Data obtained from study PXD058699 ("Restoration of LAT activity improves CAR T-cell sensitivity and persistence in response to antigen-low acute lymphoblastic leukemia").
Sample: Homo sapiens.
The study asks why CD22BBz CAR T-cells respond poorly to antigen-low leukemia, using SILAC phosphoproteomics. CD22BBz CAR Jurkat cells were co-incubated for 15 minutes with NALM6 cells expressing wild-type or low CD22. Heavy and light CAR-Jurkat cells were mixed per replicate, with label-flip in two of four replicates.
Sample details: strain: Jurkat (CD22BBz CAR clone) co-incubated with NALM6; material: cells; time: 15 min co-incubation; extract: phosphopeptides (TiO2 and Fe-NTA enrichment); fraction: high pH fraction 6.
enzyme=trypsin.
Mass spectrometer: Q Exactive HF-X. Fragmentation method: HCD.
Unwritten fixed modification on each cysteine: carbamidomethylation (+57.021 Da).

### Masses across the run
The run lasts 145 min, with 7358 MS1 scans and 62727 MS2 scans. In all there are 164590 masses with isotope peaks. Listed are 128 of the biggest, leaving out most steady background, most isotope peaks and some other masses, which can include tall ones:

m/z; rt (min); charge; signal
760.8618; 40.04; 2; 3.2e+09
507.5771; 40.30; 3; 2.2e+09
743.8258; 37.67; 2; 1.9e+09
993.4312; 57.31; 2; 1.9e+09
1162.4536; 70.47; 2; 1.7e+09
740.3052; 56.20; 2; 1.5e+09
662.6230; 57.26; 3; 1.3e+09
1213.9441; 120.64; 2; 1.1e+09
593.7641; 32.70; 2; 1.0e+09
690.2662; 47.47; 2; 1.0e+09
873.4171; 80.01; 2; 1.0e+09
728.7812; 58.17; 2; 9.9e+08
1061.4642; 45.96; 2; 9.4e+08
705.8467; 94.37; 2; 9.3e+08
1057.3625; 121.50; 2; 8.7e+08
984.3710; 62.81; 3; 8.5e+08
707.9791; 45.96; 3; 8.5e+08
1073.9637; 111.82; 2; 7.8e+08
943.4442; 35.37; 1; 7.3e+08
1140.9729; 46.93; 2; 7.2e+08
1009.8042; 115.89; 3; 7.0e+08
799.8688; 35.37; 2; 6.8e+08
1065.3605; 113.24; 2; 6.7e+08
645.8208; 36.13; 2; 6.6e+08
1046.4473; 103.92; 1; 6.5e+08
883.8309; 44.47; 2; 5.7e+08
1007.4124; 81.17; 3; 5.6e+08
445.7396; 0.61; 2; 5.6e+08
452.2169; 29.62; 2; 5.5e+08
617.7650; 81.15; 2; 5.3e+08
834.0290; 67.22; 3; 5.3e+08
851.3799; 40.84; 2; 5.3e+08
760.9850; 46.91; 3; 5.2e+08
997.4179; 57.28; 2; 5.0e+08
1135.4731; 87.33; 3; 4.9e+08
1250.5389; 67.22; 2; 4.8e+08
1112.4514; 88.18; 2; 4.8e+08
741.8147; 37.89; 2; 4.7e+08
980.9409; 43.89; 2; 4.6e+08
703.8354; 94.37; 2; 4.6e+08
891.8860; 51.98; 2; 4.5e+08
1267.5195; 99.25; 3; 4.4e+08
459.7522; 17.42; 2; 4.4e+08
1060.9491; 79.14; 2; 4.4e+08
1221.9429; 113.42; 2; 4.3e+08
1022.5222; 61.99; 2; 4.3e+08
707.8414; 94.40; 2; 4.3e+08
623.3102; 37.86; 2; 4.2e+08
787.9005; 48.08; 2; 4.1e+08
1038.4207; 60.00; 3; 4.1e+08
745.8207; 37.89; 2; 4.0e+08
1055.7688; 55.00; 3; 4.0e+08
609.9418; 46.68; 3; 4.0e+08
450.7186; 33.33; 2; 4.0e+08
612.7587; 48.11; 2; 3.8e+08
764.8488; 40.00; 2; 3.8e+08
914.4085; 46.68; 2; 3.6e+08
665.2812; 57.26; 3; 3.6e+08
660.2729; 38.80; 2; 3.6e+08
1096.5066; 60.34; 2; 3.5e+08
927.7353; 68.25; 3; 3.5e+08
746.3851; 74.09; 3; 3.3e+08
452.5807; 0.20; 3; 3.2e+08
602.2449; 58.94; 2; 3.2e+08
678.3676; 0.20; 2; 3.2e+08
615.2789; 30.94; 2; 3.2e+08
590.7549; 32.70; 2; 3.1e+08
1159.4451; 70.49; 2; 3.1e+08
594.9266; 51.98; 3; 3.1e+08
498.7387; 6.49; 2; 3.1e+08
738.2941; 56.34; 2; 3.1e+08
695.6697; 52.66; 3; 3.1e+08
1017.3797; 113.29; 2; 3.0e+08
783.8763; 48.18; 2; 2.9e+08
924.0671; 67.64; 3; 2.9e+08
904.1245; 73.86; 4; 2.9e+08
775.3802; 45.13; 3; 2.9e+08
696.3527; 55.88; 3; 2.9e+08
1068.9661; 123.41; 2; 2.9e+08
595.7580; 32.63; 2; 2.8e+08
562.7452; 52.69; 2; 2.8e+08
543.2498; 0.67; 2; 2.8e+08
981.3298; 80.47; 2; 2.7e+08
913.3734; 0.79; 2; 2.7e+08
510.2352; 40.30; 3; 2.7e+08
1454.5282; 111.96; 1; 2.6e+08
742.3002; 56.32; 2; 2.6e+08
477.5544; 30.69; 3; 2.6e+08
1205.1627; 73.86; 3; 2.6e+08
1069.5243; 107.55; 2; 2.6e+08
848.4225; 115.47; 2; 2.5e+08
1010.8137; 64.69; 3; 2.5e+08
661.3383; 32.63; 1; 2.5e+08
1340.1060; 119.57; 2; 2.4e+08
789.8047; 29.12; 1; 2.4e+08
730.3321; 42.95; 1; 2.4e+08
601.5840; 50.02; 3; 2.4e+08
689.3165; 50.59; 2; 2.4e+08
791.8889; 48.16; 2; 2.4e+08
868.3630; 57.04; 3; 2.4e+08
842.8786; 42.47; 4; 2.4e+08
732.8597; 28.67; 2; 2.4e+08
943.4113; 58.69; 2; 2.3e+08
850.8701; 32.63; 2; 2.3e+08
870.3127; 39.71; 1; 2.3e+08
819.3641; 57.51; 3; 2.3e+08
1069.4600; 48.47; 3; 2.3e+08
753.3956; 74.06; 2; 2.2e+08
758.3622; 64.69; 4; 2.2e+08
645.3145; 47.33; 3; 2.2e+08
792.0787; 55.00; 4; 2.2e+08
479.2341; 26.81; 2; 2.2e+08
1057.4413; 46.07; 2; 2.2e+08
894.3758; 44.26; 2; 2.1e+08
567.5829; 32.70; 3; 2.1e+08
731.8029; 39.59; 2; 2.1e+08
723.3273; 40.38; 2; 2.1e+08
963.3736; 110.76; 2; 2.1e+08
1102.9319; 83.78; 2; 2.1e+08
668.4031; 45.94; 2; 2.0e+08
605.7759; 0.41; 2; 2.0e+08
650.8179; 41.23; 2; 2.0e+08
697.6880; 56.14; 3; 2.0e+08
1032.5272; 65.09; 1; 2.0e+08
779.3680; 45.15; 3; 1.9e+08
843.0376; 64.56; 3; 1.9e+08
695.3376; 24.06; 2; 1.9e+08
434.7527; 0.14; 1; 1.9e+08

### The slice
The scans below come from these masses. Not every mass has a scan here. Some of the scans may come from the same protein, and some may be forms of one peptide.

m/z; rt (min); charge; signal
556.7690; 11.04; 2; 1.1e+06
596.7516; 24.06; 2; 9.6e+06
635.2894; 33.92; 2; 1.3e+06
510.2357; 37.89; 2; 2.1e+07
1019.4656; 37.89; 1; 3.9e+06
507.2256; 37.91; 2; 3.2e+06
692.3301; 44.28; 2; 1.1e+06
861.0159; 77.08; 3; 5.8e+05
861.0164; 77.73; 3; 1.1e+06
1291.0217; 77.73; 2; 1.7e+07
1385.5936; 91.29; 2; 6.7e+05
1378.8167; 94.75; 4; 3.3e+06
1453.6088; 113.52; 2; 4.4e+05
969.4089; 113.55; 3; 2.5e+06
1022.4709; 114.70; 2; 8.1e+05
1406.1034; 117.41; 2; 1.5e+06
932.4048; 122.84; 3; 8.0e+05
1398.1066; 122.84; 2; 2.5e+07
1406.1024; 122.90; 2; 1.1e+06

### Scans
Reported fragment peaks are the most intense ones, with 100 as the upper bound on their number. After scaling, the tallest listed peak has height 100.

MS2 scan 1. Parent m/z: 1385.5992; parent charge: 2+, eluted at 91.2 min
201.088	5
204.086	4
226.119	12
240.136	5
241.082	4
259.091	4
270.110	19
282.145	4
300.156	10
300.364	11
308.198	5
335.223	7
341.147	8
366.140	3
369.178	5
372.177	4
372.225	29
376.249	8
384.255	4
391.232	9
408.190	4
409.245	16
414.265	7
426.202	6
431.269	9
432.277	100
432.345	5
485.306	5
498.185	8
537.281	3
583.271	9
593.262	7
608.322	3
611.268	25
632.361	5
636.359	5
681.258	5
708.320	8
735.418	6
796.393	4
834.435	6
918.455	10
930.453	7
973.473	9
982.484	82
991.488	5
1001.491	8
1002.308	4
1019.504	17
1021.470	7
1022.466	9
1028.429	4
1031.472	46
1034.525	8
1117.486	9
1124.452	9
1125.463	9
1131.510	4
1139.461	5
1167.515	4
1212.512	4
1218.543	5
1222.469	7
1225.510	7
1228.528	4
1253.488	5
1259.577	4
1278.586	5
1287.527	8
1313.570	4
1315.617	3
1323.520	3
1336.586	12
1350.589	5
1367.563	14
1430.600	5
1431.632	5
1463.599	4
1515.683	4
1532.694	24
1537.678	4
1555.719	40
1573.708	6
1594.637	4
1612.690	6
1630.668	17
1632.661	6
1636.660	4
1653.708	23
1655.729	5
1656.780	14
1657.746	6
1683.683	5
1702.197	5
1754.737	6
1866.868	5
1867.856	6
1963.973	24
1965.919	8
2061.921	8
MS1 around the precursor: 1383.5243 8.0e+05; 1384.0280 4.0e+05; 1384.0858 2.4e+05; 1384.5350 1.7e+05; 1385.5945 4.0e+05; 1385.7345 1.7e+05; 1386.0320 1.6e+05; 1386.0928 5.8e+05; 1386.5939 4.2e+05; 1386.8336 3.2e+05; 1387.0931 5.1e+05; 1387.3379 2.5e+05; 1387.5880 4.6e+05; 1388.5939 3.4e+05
Putative peptide: DSES(ph)PLPPLTPQAEAEGGS(ph)DAEPPSK(+4) (prob. 0.75); DS(ph)ESPLPPLTPQAEAEGGS(ph)DAEPPSK(+4) (prob. 0.15)
Positional isomers that this scan does not fully resolve.
Assigned peaks, taking the likeliest candidate: {"201.088": "int(AE)", "226.119": "int(PQ)", "282.145": "int(PPS)", "308.198": "int(PLP)", "335.223": "y3+", "409.245": "int(PPLT)", "414.265": "y4-H2O+", "426.202": "int(PQAE)", "432.277": "y4+", "498.185": "b5-H3PO4+", "611.268": "b6-H3PO4+", "632.361": "y6+", "708.320": "b7-H3PO4+", "918.455": "b9-H3PO4+", "930.453": "y10-H3PO4+", "982.484": "y20-H3PO4++", "1019.504": "b10-H3PO4+", "1022.466": "y20-H2O++", "1028.429": "y10+", "1031.472": "y20++", "1117.486": "b10+", "1139.461": "y11-H2O+", "1228.528": "y12+", "1259.577": "y13-H3PO4+", "1336.586": "parent-H3PO4++", "1555.719": "y16-H3PO4+", "1636.660": "y16-NH3+", "1653.708": "y16+", "1656.780": "y17-H3PO4+", "1754.737": "y17+", "1866.868": "y19-H3PO4+", "1867.856": "y18+", "1963.973": "y20-H3PO4+", "2061.921": "y20+"}

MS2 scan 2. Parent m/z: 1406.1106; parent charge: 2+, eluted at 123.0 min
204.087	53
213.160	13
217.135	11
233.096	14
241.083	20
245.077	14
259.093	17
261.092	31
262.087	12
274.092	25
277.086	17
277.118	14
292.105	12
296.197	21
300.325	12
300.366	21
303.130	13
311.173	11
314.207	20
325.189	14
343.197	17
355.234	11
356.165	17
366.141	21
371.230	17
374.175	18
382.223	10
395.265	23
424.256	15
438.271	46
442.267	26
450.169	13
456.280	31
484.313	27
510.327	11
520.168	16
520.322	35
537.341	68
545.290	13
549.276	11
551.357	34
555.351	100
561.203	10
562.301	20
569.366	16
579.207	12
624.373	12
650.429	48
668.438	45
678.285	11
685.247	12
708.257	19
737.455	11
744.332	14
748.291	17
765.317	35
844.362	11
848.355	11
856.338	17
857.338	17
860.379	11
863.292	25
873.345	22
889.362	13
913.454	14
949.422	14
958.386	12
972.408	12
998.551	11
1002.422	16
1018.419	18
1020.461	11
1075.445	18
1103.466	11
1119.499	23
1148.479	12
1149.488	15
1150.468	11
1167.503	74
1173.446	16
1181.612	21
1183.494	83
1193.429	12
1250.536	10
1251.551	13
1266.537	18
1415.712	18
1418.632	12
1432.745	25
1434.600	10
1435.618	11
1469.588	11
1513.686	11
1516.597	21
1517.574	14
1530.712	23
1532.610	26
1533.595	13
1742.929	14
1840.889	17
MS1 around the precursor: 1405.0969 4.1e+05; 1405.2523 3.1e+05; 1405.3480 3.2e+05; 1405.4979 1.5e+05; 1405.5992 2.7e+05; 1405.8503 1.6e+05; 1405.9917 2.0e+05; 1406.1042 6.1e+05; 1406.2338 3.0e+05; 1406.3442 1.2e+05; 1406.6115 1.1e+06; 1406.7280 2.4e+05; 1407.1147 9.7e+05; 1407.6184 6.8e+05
Putative peptide: IVTVAAISQDS(ph)NPAT(ph)PNVSTNM(ox)EEF (prob. 0.90)
Assigned peaks: {"213.160": "b2+", "277.118": "y2-H2O+", "296.197": "b3-H2O+", "303.130": "int(STN)", "311.173": "int(PNV)", "314.207": "b3+", "343.197": "int(TVAA)", "355.234": "int(VAAI)", "371.230": "int(VTVA)", "395.265": "b4-H2O+", "450.169": "int(STNM(ox))", "484.313": "b5+", "520.168": "int(NM(ox)EE)", "537.341": "b6-H2O+", "555.351": "b6+", "650.429": "b7-H2O+", "668.438": "b7+", "685.247": "y5+", "737.455": "b8-H2O+", "873.345": "y7+", "972.408": "y8+", "998.551": "b10+", "1119.499": "y10-CH4SO+", "1181.612": "b12-H3PO4+", "1183.494": "y10+", "1266.537": "y11-H3PO4+", "1530.712": "b15-H3PO4+", "1532.610": "y13+", "1840.889": "b18-H3PO4+"}

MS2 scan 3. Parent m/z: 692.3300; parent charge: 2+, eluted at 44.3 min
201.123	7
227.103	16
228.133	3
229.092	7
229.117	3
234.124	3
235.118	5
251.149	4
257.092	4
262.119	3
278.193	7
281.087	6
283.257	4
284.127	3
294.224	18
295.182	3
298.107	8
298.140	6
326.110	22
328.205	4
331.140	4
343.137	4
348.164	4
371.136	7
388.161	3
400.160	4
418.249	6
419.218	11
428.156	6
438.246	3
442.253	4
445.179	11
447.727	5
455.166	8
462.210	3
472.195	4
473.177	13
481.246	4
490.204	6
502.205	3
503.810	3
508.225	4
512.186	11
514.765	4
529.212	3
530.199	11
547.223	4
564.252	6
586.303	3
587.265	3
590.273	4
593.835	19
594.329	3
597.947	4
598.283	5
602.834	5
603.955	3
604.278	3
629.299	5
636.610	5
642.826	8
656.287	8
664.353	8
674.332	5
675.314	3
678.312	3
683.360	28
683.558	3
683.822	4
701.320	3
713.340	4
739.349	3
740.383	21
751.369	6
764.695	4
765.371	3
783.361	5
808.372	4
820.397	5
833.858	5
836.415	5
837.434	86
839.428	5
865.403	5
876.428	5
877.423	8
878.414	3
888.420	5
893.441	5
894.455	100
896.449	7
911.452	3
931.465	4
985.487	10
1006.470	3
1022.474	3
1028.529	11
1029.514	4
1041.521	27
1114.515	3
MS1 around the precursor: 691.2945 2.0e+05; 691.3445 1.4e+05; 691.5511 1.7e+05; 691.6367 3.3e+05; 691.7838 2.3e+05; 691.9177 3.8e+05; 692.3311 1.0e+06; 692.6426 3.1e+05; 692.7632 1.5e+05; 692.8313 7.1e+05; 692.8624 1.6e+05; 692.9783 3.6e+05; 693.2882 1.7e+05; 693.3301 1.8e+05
Putative peptide: GGGGNFGPGPGSNFR(+6) (prob. 0.99)
Assigned peaks: {"229.092": "b4+", "234.124": "int(NF-CO)", "262.119": "int(NF)", "326.110": "b5-NH3+", "328.205": "y2+", "343.137": "b5+", "419.218": "y8++", "442.253": "y3+", "447.727": "y9++", "462.210": "a6+", "472.195": "b6-H2O+", "473.177": "b6-NH3+", "490.204": "b6+", "529.212": "b7-H2O+", "530.199": "b7-NH3+", "547.223": "b7+", "586.303": "y5+", "598.283": "y12-NH3++", "683.360": "y6+", "683.822": "parent-NH3++", "740.383": "y7+", "820.397": "y8-NH3+", "837.434": "y8+", "876.428": "y9-H2O+", "877.423": "y9-NH3+", "894.455": "y9+", "1041.521": "y10+"}

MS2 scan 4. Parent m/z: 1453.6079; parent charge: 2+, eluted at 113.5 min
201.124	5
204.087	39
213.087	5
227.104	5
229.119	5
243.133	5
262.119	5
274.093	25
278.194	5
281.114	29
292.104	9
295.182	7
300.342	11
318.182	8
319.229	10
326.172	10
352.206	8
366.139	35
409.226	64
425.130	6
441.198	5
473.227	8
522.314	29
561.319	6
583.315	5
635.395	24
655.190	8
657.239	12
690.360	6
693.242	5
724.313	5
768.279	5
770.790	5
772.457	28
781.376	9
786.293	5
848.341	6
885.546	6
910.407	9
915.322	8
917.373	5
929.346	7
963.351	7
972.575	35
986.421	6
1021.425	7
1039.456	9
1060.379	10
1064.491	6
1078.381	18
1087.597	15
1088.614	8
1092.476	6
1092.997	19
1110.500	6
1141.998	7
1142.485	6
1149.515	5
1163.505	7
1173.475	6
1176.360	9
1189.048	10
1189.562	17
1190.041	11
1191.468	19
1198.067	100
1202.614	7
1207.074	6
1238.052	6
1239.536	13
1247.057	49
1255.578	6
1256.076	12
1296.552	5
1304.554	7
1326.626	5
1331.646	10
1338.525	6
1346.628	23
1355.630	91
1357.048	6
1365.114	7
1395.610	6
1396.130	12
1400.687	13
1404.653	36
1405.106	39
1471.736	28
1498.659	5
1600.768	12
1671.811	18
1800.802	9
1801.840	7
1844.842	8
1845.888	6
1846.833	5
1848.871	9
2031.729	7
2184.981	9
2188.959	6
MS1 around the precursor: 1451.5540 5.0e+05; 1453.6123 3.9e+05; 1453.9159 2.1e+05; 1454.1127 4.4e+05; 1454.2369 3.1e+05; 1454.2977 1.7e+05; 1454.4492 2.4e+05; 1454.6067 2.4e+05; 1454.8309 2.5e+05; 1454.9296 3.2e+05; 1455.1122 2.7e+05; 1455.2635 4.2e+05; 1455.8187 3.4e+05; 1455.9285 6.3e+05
Putative peptide: SLDPLGS(ph)EEEAEAS(ph)EDDSLHLLGGGGR(+6) (prob. 0.65); S(ph)LDPLGSEEEAEAS(ph)EDDSLHLLGGGGR(+6) (prob. 0.30)
Positional isomers that this scan does not fully resolve.
Assigned peaks, taking the likeliest candidate: {"201.124": "b2+", "295.182": "y3+", "326.172": "int(LDP)", "352.206": "y4+", "409.226": "y5+", "522.314": "y6+", "583.315": "b6+", "635.395": "y7+", "772.457": "y8+", "781.376": "b8-H3PO4+", "885.546": "y9+", "910.407": "b9-H3PO4+", "972.575": "y10+", "1039.456": "b10-H3PO4+", "1087.597": "y11+", "1110.500": "b11-H3PO4+", "1141.998": "y22-H3PO4++", "1202.614": "y12+", "1239.536": "b12-H3PO4+", "1247.057": "y24-H3PO4++", "1304.554": "y25-H3PO4++", "1331.646": "y13+", "1400.687": "y14-H3PO4+", "1471.736": "y15-H3PO4+", "1498.659": "y14+", "1600.768": "y16-H3PO4+", "1671.811": "y17-H3PO4+"}

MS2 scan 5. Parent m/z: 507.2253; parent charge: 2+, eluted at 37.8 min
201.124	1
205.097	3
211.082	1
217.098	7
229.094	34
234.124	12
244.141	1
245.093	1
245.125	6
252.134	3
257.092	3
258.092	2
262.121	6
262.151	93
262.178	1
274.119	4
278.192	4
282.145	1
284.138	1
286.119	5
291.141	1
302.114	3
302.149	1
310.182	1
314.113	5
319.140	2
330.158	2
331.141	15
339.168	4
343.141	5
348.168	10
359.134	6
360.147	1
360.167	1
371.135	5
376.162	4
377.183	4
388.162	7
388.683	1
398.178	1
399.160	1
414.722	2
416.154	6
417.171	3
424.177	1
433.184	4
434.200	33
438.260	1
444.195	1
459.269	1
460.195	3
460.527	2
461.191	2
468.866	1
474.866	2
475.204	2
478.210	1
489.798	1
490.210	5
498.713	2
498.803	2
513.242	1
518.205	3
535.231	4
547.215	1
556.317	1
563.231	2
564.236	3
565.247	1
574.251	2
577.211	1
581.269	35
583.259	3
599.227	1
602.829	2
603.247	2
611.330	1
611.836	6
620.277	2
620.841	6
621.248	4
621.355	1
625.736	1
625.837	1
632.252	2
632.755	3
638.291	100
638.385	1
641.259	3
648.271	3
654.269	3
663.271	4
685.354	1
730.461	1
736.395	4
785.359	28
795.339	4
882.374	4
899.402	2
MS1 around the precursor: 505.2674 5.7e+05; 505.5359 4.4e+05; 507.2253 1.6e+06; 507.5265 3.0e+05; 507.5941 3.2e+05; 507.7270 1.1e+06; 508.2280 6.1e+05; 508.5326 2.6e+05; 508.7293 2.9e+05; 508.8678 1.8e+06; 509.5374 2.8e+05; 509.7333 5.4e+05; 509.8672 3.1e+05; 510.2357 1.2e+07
Putative peptide: GGNFGFGDSR (prob. 0.99)
Assigned peaks: {"205.097": "int(FG)", "211.082": "b3-H2O+", "229.094": "b3+", "234.124": "int(NF-CO)", "244.141": "y2-H2O+", "245.125": "y2-NH3+", "262.121": "int(NF)", "262.151": "y2+", "291.141": "y5++", "319.140": "int(GNF)", "348.168": "a4+", "359.134": "b4-NH3+", "376.162": "b4+", "377.183": "y3+", "416.154": "b5-NH3+", "417.171": "y4-NH3+", "433.184": "b5+", "434.200": "y4+", "498.713": "parent-NH3++", "563.231": "b6-NH3+", "581.269": "y5+", "620.277": "y6-H2O+", "638.291": "y6+", "785.359": "y7+", "882.374": "y8-NH3+", "899.402": "y8+"}

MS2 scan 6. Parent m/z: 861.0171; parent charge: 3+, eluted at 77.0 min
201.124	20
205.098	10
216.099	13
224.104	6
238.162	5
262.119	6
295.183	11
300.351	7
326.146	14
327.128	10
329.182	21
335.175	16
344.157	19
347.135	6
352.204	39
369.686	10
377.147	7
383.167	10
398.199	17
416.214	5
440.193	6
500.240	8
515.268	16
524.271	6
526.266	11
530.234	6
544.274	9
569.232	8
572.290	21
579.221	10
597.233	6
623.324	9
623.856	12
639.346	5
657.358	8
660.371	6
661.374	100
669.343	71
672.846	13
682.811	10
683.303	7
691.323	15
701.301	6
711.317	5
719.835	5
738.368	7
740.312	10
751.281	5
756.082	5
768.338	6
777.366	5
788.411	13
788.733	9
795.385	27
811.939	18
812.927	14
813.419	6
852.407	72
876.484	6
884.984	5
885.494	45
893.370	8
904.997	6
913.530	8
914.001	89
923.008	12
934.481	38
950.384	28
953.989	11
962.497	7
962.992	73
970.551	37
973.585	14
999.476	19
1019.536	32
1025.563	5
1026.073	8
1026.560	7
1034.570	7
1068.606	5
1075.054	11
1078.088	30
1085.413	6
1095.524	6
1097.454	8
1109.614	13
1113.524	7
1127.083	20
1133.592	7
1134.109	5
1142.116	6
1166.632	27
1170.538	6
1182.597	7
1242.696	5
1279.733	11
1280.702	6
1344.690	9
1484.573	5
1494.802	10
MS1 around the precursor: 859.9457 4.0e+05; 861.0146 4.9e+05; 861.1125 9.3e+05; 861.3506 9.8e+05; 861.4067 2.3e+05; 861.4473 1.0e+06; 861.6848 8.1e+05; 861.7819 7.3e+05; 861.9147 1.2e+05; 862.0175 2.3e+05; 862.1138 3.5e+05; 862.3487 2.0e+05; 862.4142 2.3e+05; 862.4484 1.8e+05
Putative peptide: GFGDGYNGYGGGPGGGNFGGS(ph)PGYGGGR(+6) (prob. 0.99)
Assigned peaks: {"205.098": "b2+", "238.162": "y2+", "262.119": "b3+", "295.183": "y3+", "335.175": "y7++", "352.204": "y4+", "369.686": "y8-H3PO4++", "377.147": "b4+", "383.167": "int(PGGGN)", "398.199": "y9-H3PO4++", "500.240": "y11-H3PO4++", "515.268": "y5+", "530.234": "int(PGGGNF)", "572.290": "y6+", "579.221": "b6-H2O+", "597.233": "b6+", "669.343": "y7+", "691.323": "y16-H3PO4++", "719.835": "y17-H3PO4++", "738.368": "y8-H3PO4+", "740.312": "y16++", "795.385": "y9-H3PO4+", "852.407": "y10-H3PO4+", "893.370": "y9+", "950.384": "y10+", "999.476": "y11-H3PO4+", "1097.454": "y11+", "1113.524": "y12-H3PO4+", "1170.538": "y13-H3PO4+"}

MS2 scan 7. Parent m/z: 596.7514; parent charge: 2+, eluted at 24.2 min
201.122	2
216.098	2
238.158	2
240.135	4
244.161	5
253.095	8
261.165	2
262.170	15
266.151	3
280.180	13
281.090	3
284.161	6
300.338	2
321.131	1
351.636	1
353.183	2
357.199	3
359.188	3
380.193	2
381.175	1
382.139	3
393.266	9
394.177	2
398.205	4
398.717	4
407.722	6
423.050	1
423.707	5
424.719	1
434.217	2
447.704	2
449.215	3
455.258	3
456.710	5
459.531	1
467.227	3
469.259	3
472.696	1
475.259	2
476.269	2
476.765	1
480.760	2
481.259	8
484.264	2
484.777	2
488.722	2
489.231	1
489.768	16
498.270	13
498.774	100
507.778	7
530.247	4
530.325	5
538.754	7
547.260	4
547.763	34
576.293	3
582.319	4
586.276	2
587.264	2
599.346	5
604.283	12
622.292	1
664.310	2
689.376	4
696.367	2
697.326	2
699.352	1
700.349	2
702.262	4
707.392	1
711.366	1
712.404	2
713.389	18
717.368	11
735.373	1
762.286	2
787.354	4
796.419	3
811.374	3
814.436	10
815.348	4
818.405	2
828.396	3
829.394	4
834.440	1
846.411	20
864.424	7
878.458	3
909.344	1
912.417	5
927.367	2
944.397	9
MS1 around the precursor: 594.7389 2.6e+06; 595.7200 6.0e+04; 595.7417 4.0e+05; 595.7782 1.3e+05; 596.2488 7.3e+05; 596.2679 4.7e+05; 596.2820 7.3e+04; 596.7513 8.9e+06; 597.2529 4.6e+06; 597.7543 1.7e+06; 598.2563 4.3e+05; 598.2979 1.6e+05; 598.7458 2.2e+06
Putative peptide: S(ph)LTNS(ph)HLEK(+4) (prob. 0.99)
Assigned peaks: {"253.095": "a2+", "262.170": "y2-H2O+", "280.180": "y2+", "281.090": "b2+", "284.161": "b3-H3PO4+", "351.636": "b6-H3PO4++", "357.199": "y6-H3PO4++", "380.193": "int(HLE)", "382.139": "b3+", "393.266": "y3+", "398.205": "b4-H3PO4+", "407.722": "y7-H3PO4++", "447.704": "y7-H2O++", "456.710": "y7++", "472.696": "b8-H3PO4++", "530.325": "y4+", "547.763": "parent-H3PO4++", "599.346": "y5-H3PO4+", "697.326": "y5+", "702.262": "b6-H3PO4+", "713.389": "y6-H3PO4+", "811.374": "y6+", "814.436": "y7-H3PO4+", "815.348": "b7-H3PO4+", "912.417": "y7+", "944.397": "b8-H3PO4+"}

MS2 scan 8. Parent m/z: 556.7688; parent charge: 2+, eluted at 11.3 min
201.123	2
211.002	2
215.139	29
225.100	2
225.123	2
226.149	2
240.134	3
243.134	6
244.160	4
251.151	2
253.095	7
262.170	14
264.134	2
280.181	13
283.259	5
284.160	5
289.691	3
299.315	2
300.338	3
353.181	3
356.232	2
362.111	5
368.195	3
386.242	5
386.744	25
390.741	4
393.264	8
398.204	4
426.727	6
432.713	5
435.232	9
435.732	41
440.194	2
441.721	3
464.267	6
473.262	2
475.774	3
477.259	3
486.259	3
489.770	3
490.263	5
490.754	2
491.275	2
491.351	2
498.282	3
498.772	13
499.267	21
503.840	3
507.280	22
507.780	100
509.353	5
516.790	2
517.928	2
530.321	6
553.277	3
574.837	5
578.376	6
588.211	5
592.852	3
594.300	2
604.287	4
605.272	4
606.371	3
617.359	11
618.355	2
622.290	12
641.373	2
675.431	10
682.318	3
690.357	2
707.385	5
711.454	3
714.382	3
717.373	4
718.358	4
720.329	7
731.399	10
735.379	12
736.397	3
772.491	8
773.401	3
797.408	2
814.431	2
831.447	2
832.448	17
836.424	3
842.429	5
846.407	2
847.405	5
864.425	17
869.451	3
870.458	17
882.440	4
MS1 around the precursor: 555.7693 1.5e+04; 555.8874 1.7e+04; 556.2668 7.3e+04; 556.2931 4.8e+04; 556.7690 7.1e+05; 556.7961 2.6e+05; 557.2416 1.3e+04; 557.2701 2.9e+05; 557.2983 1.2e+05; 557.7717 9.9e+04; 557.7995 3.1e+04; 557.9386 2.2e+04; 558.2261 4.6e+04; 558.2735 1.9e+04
Against scan 7, the neutral mass is about 79.97 Da lighter. Shared peaks include that scan's y2+, y3+ and y4+. Moved by the same mass: that scan's y5+ to 617.359, y6+ to 731.399, y7+ to 832.448.
Putative peptide: S(ph)LTNSHLEK(+4) (prob. 0.98)
Assigned peaks: {"253.095": "a2+", "262.170": "y2-H2O+", "280.181": "y2+", "284.160": "b3-H3PO4+", "368.195": "b7-H3PO4++", "393.264": "y3+", "398.204": "b4-H3PO4+", "432.713": "b8-H3PO4++", "464.267": "y8-H2O++", "473.262": "y8++", "507.780": "parent-H3PO4++", "530.321": "y4+", "617.359": "y5+", "622.290": "b6-H3PO4+", "714.382": "y6-NH3+", "731.399": "y6+", "735.379": "b7-H3PO4+", "814.431": "y7-H2O+", "832.448": "y7+", "864.425": "b8-H3PO4+"}

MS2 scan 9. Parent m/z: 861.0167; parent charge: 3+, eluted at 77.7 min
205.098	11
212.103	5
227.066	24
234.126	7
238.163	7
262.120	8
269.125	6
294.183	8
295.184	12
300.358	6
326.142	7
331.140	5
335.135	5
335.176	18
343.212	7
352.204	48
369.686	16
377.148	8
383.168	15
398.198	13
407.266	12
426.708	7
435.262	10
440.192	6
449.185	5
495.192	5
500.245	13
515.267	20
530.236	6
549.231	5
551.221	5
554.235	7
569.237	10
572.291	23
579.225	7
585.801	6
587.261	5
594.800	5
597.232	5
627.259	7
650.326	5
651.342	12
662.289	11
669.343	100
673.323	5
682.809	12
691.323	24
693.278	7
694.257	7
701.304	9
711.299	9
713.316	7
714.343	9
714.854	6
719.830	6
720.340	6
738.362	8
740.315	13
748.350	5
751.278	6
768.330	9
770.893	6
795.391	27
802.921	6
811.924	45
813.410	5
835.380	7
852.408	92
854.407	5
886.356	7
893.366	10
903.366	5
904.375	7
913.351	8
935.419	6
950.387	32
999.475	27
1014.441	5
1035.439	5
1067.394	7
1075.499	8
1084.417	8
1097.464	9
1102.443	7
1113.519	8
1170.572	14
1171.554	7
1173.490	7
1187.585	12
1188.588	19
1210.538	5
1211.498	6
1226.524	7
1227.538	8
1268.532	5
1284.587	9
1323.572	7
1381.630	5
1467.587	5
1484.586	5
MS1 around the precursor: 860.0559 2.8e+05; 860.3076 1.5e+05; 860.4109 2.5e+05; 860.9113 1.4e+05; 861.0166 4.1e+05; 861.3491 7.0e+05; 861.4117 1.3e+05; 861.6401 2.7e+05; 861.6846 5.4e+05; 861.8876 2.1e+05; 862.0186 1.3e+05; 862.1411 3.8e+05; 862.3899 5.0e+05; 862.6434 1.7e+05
The same precursor as scan 6. Shared peaks include scan 6's y5+, y6+, y7+, y7++, y9+, y10+, y11+ and y16++.
Putative peptide: GFGDGYNGYGGGPGGGNFGGS(ph)PGYGGGR(+6) (prob. 0.99)
Assigned peaks: {"205.098": "b2+", "212.103": "int(GGP)", "234.126": "a3+", "238.163": "y2+", "262.120": "b3+", "269.125": "int(GGGP)", "295.184": "y3+", "335.135": "int(GYN)", "335.176": "y7++", "352.204": "y4+", "369.686": "y8-H3PO4++", "377.148": "b4+", "383.168": "int(PGGGN)", "398.198": "y9-H3PO4++", "426.708": "y10-H3PO4++", "500.245": "y11-H3PO4++", "515.267": "y5+", "530.236": "int(PGGGNF)", "549.231": "y11++", "569.237": "a6+", "572.291": "y6+", "579.225": "b6-H2O+", "597.232": "b6+", "669.343": "y7+", "691.323": "y16-H3PO4++", "694.257": "b7-NH3+", "719.830": "y17-H3PO4++", "738.362": "y8-H3PO4+", "740.315": "y16++", "748.350": "y18-H3PO4++", "751.278": "b8-NH3+", "795.391": "y9-H3PO4+", "852.408": "y10-H3PO4+", "893.366": "y9+", "913.351": "b9-H2O+", "950.387": "y10+", "999.475": "y11-H3PO4+", "1084.417": "b12-H2O+", "1097.464": "y11+", "1102.443": "b12+", "1113.519": "y12-H3PO4+", "1211.498": "y12+", "1268.532": "y13+", "1284.587": "y15-H3PO4+", "1381.630": "y16-H3PO4+", "1484.586": "b17+"}

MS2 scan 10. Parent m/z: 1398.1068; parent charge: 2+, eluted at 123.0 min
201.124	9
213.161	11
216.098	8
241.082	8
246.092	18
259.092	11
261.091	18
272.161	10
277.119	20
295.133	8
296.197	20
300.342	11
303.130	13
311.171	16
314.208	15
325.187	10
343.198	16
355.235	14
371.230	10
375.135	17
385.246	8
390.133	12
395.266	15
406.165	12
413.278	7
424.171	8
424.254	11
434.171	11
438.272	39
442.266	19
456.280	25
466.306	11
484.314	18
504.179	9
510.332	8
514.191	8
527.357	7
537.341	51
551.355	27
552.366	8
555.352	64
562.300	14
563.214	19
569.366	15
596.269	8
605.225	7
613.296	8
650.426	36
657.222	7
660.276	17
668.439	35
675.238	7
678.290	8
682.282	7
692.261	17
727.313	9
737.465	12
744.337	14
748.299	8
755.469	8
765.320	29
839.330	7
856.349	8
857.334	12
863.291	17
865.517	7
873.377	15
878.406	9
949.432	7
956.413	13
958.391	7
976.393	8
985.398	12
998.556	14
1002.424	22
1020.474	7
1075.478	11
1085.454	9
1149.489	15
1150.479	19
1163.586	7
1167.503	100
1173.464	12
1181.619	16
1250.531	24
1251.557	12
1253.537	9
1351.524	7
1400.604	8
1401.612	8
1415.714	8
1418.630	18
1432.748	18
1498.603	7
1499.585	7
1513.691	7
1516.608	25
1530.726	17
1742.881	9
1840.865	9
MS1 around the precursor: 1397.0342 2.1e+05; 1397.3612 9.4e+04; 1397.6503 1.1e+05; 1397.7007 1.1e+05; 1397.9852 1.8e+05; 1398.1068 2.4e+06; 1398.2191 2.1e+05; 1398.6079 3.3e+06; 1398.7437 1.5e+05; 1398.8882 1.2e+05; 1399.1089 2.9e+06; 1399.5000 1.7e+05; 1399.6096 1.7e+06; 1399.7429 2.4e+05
Compared with scan 2, this peptide measures about 16.01 Da lighter. Shared peaks include scan 2's b2+, b3+, b5+, b6+, b7+ and b10+. Moved by the same mass: scan 2's y7+ to 857.334, y8+ to 956.413, y10+ to 1167.503, y13+ to 1516.608.
Putative peptide: IVTVAAISQDS(ph)NPAT(ph)PNVSTNMEEF (prob. 0.99)
Assigned peaks: {"201.124": "int(VT)", "213.161": "b2+", "216.098": "int(SQ)", "241.082": "int(EE-H2O)", "246.092": "int(NM)", "259.092": "int(EE)", "261.091": "int(ME)", "272.161": "int(TVA)", "277.119": "y2-H2O+", "295.133": "y2+", "296.197": "b3-H2O+", "303.130": "int(STN)", "311.171": "int(PNV)", "314.208": "b3+", "343.198": "int(TVAA)", "355.235": "int(VAAI)", "371.230": "int(VTVA)", "375.135": "int(NME)", "390.133": "int(MEE)", "395.266": "b4-H2O+", "406.165": "y3-H2O+", "413.278": "b4+", "424.171": "y3+", "434.171": "int(STNM)", "466.306": "b5-H2O+", "484.314": "b5+", "504.179": "int(NMEE)", "527.357": "a6+", "537.341": "b6-H2O+", "555.352": "b6+", "613.296": "int(PNVSTN)", "650.426": "b7-H2O+", "660.276": "int(PAT(ph)PNV)", "668.439": "b7+", "737.465": "b8-H2O+", "755.469": "b8+", "839.330": "y7-H2O+", "857.334": "y7+", "865.517": "b9-H2O+", "956.413": "y8+", "998.556": "b10+", "1149.489": "y10-H2O+", "1150.479": "y10-NH3+", "1167.503": "y10+", "1181.619": "b12-H3PO4+", "1250.531": "y11-H3PO4+", "1418.630": "y13-H3PO4+", "1498.603": "y13-H2O+", "1499.585": "y13-NH3+", "1516.608": "y13+", "1530.726": "b15-H3PO4+"}

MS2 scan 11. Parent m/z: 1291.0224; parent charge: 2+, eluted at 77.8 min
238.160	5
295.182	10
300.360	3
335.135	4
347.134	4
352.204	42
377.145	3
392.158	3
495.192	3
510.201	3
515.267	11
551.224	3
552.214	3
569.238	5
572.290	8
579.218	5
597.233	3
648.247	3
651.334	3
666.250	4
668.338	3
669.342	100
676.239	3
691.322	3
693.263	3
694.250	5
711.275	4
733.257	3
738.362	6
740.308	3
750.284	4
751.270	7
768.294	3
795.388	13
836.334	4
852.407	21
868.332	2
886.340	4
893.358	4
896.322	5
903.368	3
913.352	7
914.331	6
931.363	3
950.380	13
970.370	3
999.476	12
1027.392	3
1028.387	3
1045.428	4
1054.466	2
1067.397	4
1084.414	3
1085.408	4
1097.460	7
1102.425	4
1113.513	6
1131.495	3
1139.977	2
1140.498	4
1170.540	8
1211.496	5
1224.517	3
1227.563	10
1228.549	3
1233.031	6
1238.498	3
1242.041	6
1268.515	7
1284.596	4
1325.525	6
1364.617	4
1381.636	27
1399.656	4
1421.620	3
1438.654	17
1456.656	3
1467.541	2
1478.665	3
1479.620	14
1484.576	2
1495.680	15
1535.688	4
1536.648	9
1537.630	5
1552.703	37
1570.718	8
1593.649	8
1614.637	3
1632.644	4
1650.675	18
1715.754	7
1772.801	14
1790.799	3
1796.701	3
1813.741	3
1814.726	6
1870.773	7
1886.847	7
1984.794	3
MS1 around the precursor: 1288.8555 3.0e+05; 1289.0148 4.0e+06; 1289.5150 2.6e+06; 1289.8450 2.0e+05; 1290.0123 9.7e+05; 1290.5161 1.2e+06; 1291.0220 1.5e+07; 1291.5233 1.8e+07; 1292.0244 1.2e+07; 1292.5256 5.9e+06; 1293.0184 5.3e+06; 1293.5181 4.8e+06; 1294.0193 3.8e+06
The same neutral mass as scan 6, at another charge. Shared peaks include that scan's y4+, y5+, y6+, y7+, y9+, y10+, y11+ and y16++.
Putative peptide: GFGDGYNGYGGGPGGGNFGGS(ph)PGYGGGR(+6) (prob. 0.99)
Assigned peaks: {"238.160": "y2+", "295.182": "y3+", "335.135": "int(GYN)", "352.204": "y4+", "377.145": "b4+", "392.158": "int(GYNG)", "515.267": "y5+", "569.238": "a6+", "572.290": "y6+", "579.218": "b6-H2O+", "597.233": "b6+", "669.342": "y7+", "691.322": "y16-H3PO4++", "693.263": "b7-H2O+", "694.250": "b7-NH3+", "711.275": "b7+", "738.362": "y8-H3PO4+", "740.308": "y16++", "750.284": "b8-H2O+", "751.270": "b8-NH3+", "768.294": "b8+", "795.388": "y9-H3PO4+", "836.334": "y8+", "852.407": "y10-H3PO4+", "893.358": "y9+", "903.368": "a9+", "913.352": "b9-H2O+", "914.331": "b9-NH3+", "931.363": "b9+", "950.380": "y10+", "970.370": "b10-H2O+", "999.476": "y11-H3PO4+", "1027.392": "b11-H2O+", "1028.387": "b11-NH3+", "1084.414": "b12-H2O+", "1085.408": "b12-NH3+", "1097.460": "y11+", "1102.425": "b12+", "1113.513": "y12-H3PO4+", "1139.977": "y26-H3PO4++", "1170.540": "y13-H3PO4+", "1211.496": "y12+", "1227.563": "y14-H3PO4+", "1238.498": "b14-H2O+", "1242.041": "parent-H3PO4++", "1268.515": "y13+", "1284.596": "y15-H3PO4+", "1325.525": "y14+", "1381.636": "y16-H3PO4+", "1438.654": "y17-H3PO4+", "1467.541": "b17-NH3+", "1479.620": "y16+", "1484.576": "b17+", "1495.680": "y18-H3PO4+", "1536.648": "y17+", "1552.703": "y19-H3PO4+", "1593.649": "y18+", "1614.637": "b18-NH3+", "1632.644": "y19-H2O+", "1650.675": "y19+", "1715.754": "y20-H3PO4+", "1772.801": "y21-H3PO4+", "1796.701": "y20-NH3+", "1813.741": "y20+", "1814.726": "b21-H3PO4+", "1870.773": "y21+", "1886.847": "y22-H3PO4+", "1984.794": "y22+"}

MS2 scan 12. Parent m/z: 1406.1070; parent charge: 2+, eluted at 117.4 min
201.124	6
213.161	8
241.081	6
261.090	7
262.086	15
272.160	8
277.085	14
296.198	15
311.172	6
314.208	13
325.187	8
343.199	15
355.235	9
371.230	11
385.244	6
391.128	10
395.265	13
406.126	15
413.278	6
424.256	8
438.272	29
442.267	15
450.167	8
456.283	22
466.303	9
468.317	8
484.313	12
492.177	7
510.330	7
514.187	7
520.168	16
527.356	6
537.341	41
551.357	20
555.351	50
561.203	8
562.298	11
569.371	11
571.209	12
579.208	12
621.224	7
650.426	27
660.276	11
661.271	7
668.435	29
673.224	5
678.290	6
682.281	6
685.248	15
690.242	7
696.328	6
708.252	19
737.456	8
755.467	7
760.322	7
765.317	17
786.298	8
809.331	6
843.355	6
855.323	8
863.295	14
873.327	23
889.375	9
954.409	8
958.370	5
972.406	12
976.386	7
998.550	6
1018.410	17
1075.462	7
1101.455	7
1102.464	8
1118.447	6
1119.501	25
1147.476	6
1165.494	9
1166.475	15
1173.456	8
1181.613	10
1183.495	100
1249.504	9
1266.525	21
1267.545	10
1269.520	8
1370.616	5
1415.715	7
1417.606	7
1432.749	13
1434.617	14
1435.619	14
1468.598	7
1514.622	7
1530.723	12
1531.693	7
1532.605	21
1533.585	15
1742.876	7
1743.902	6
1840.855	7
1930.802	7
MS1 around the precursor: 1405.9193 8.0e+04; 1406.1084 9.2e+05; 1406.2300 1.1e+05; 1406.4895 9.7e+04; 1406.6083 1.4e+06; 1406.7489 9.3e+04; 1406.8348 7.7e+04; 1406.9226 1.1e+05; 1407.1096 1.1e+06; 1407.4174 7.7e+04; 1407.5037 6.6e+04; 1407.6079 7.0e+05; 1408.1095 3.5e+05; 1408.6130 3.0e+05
The same precursor as scan 2, but 6 min earlier. Shared peaks include scan 2's b6+, b7+, b10+, y5+, y7+, y8+, y10+ and y13+.
Putative peptide: IVTVAAISQDS(ph)NPAT(ph)PNVSTNM(ox)EEF (prob. 0.90)
Assigned peaks: {"201.124": "int(VT)", "213.161": "b2+", "262.086": "int(NM(ox))", "272.160": "int(TVA)", "277.085": "int(M(ox)E)", "296.198": "b3-H2O+", "311.172": "int(PNV)", "314.208": "b3+", "343.199": "int(TVAA)", "355.235": "int(VAAI)", "371.230": "int(VTVA)", "391.128": "int(NM(ox)E)", "395.265": "b4-H2O+", "406.126": "int(M(ox)EE)", "413.278": "b4+", "450.167": "int(STNM(ox))", "466.303": "b5-H2O+", "484.313": "b5+", "492.177": "int(TNM(ox)E)", "520.168": "int(NM(ox)EE)", "527.356": "a6+", "537.341": "b6-H2O+", "555.351": "b6+", "571.209": "y4+", "650.426": "b7-H2O+", "660.276": "int(PAT(ph)PNV)", "668.435": "b7+", "685.248": "y5+", "737.456": "b8-H2O+", "755.467": "b8+", "786.298": "y6+", "809.331": "y7-CH4SO+", "855.323": "y7-H2O+", "873.327": "y7+", "972.406": "y8+", "998.550": "b10+", "1119.501": "y10-CH4SO+", "1165.494": "y10-H2O+", "1166.475": "y10-NH3+", "1181.613": "b12-H3PO4+", "1183.495": "y10+", "1266.525": "y11-H3PO4+", "1434.617": "y13-H3PO4+", "1435.619": "y13-H3PO4+ iso1", "1468.598": "y13-CH4SO+", "1530.723": "b15-H3PO4+", "1532.605": "y13+"}

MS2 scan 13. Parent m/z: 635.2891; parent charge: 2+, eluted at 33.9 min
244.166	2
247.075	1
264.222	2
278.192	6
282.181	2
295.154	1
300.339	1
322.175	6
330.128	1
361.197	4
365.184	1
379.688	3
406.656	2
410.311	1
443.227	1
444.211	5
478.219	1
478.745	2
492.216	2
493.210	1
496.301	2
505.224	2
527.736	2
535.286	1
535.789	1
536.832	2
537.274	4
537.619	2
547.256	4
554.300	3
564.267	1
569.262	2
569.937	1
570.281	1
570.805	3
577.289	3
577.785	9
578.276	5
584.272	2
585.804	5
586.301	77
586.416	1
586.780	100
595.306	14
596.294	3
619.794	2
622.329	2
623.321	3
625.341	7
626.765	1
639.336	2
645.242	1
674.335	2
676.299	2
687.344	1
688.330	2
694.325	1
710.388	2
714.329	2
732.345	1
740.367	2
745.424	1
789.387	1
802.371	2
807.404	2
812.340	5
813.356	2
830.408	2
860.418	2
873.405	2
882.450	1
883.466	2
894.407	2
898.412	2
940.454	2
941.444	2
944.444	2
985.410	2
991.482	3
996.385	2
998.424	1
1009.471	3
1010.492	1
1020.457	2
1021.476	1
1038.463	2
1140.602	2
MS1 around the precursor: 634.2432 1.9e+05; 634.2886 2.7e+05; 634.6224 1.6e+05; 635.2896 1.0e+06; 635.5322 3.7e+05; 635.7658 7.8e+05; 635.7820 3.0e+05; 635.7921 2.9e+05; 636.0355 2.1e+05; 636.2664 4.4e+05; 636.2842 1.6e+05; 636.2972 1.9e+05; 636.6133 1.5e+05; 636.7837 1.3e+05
Putative peptide: R(+6)S(ph)AEDELAMR(+6) (prob. 0.90)
Assigned peaks: {"295.154": "y2-NH3+", "330.128": "b2+", "496.301": "y4+", "547.256": "b5-H3PO4+", "586.301": "parent-H3PO4++", "625.341": "y5+", "626.765": "parent-NH3++", "645.242": "b5+", "676.299": "b6-H3PO4+", "740.367": "y6+", "789.387": "b7-H3PO4+", "860.418": "b8-H3PO4+", "940.454": "y8+", "1009.471": "y9-H3PO4+"}

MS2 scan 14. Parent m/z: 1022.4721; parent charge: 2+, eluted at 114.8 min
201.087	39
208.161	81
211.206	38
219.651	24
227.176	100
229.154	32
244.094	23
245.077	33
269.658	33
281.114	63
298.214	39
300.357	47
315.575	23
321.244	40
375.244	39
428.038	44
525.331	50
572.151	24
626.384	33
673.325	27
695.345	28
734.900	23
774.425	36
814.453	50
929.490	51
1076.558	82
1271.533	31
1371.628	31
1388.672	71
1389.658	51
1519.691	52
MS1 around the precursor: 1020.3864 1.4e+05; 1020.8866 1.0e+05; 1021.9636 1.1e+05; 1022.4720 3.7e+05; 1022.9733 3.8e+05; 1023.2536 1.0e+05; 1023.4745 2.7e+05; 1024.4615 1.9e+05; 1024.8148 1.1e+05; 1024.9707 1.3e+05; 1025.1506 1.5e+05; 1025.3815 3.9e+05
Putative peptide: LLAEMDS(ph)QFDSTTGFLGK(+4) (prob. 0.99)
Assigned peaks: {"201.087": "int(AE)", "208.161": "y2+", "227.176": "b2+", "298.214": "b3+", "321.244": "y3+", "525.331": "y5+", "626.384": "y6+", "673.325": "b6+", "929.490": "y9+", "1076.558": "y10+", "1371.628": "y12+", "1388.672": "y13-H3PO4+", "1519.691": "y14-H3PO4+"}

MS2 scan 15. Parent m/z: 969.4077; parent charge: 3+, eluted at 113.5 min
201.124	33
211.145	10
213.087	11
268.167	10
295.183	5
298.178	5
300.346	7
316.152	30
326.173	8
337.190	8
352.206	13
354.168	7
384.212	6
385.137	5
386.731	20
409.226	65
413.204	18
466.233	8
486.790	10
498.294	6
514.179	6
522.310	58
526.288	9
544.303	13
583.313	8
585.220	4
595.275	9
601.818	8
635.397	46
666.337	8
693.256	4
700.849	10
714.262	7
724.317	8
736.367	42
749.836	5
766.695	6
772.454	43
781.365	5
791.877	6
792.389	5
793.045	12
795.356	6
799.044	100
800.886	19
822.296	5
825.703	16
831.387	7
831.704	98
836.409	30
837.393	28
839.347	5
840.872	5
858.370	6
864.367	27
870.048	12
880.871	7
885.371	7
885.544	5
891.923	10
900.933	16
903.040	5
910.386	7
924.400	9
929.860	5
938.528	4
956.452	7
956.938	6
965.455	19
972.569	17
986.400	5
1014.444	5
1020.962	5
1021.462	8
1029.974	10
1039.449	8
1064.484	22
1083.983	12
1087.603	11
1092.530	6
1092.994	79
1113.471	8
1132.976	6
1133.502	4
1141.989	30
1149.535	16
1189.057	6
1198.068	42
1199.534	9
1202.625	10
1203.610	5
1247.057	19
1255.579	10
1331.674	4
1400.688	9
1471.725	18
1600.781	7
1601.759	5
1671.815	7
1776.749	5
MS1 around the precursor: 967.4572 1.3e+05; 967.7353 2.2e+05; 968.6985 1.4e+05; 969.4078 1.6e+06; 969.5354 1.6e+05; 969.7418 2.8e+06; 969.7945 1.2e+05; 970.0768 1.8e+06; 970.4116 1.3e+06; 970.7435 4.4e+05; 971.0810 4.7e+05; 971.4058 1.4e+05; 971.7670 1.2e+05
Putative peptide: SLDPLGS(ph)EEEAEAS(ph)EDDSLHLLGGGGR(+6) (prob. 0.99)
Assigned peaks: {"201.124": "b2+", "211.145": "int(PL)", "213.087": "int(DP)", "268.167": "int(PLG)", "295.183": "y3+", "316.152": "b3+", "326.173": "int(LDP)", "352.206": "y4+", "386.731": "y8++", "409.226": "y5+", "413.204": "b4+", "486.790": "y10++", "498.294": "a5+", "522.310": "y6+", "526.288": "b5+", "544.303": "y11++", "583.313": "b6+", "601.818": "y12++", "635.397": "y7+", "666.337": "y13++", "693.256": "int(PLGS(ph)EE)", "700.849": "y14-H3PO4++", "736.367": "y15-H3PO4++", "749.836": "y14++", "772.454": "y8+", "800.886": "y16-H3PO4++", "836.409": "y17-H3PO4++", "840.872": "y16-H2O++", "864.367": "y24+++", "885.544": "y9+", "900.933": "y18-H3PO4++", "965.455": "y19-H3PO4++", "972.569": "y10+", "1014.444": "y19++", "1029.974": "y20-H3PO4++", "1087.603": "y11+", "1113.471": "y21-H3PO4++", "1141.989": "y22-H3PO4++", "1202.625": "y12+", "1247.057": "y24-H3PO4++", "1331.674": "y13+", "1400.688": "y14-H3PO4+", "1471.725": "y15-H3PO4+", "1600.781": "y16-H3PO4+", "1671.815": "y17-H3PO4+"}

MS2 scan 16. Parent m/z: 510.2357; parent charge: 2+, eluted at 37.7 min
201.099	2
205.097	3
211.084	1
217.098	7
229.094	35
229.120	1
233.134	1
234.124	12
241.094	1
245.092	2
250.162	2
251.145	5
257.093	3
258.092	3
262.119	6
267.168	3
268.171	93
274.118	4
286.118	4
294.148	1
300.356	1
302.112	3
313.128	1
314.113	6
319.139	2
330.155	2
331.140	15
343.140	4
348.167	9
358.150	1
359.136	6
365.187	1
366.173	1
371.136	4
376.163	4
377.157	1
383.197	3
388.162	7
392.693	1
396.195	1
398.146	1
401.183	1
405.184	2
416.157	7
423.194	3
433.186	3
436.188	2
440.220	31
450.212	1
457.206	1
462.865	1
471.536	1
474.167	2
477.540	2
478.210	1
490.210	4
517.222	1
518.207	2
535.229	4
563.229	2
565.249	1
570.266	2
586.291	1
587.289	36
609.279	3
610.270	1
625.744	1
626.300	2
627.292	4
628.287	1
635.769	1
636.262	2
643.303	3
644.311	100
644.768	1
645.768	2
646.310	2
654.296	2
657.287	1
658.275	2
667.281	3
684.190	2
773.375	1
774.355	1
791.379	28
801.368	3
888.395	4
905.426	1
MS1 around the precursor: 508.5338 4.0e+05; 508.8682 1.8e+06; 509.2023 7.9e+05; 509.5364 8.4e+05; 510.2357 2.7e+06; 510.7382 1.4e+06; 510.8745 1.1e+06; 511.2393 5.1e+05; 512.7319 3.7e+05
Relative to scan 5, this peptide measures about 6.02 Da heavier. Shared peaks include that scan's b3+, b4+ and b5+. Moved by the same mass, divided by the ion's charge: scan 5's y2+ to 268.171, y3+ to 383.197, y4+ to 440.220, y5+ to 587.289, y5++ to 294.148.
Putative peptide: GGNFGFGDSR(+6) (prob. 0.99)
Assigned peaks: {"201.099": "a3+", "205.097": "int(FG)", "211.084": "b3-H2O+", "229.094": "b3+", "234.124": "int(NF-CO)", "250.162": "y2-H2O+", "251.145": "y2-NH3+", "262.119": "int(NF)", "268.171": "y2+", "294.148": "y5++", "319.139": "int(GNF)", "348.167": "a4+", "358.150": "b4-H2O+", "359.136": "b4-NH3+", "365.187": "y3-H2O+", "366.173": "y3-NH3+", "376.163": "b4+", "383.197": "y3+", "396.195": "y7++", "416.157": "b5-NH3+", "423.194": "y4-NH3+", "433.186": "b5+", "440.220": "y4+", "563.229": "b6-NH3+", "570.266": "y5-NH3+", "587.289": "y5+", "626.300": "y6-H2O+", "644.311": "y6+", "773.375": "y7-H2O+", "774.355": "y7-NH3+", "791.379": "y7+", "888.395": "y8-NH3+", "905.426": "y8+"}

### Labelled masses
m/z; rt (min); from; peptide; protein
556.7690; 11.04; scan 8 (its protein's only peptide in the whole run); S(ph)LTNSHLEK(+4); SLC38A1 (rests on one peptide)
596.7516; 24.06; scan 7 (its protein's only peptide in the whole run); S(ph)LTNS(ph)HLEK(+4); SLC38A1 (rests on one peptide)
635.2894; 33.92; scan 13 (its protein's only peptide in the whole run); R(+6)S(ph)AEDELAMR(+6); EXOSC2 (rests on one peptide)
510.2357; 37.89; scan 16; GGNFGFGDSR(+6); HNRNPA2B1
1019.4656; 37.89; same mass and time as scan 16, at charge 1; GGNFGFGDSR(+6); HNRNPA2B1
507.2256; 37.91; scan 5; GGNFGFGDSR; HNRNPA2B1
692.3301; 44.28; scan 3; GGGGNFGPGPGSNFR(+6); HNRNPA2B1
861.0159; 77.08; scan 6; GFGDGYNGYGGGPGGGNFGGS(ph)PGYGGGR(+6); HNRNPA2B1
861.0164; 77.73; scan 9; GFGDGYNGYGGGPGGGNFGGS(ph)PGYGGGR(+6); HNRNPA2B1
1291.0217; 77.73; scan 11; GFGDGYNGYGGGPGGGNFGGS(ph)PGYGGGR(+6); HNRNPA2B1
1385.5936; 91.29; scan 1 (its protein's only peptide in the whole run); DSES(ph)PLPPLTPQAEAEGGS(ph)DAEPPSK(+4) (site uncertain); TXLNB (rests on one peptide)
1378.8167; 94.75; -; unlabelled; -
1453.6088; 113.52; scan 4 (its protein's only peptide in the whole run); SLDPLGS(ph)EEEAEAS(ph)EDDSLHLLGGGGR(+6) (site uncertain); PWP2 (rests on one peptide)
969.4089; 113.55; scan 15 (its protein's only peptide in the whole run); SLDPLGS(ph)EEEAEAS(ph)EDDSLHLLGGGGR(+6); PWP2 (rests on one peptide)
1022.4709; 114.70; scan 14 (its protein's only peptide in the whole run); LLAEMDS(ph)QFDSTTGFLGK(+4); BET1 (rests on one peptide)
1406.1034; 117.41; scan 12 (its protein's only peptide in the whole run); IVTVAAISQDS(ph)NPAT(ph)PNVSTNM(ox)EEF; SP4 (rests on one peptide)
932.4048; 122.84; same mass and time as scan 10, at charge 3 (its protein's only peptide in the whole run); IVTVAAISQDS(ph)NPAT(ph)PNVSTNMEEF; SP4 (rests on one peptide)
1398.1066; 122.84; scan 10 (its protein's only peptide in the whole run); IVTVAAISQDS(ph)NPAT(ph)PNVSTNMEEF; SP4 (rests on one peptide)
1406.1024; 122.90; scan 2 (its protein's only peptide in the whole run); IVTVAAISQDS(ph)NPAT(ph)PNVSTNM(ox)EEF; SP4 (rests on one peptide)

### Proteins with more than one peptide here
- Scans 3, 5, 6, 9, 11 and 16: 3 peptides of Heterogeneous nuclear ribonucleoproteins A2/B1 (HNRNPA2B1, P22626). These scans cover residues 204-228 and 239-266 of its 353 residues.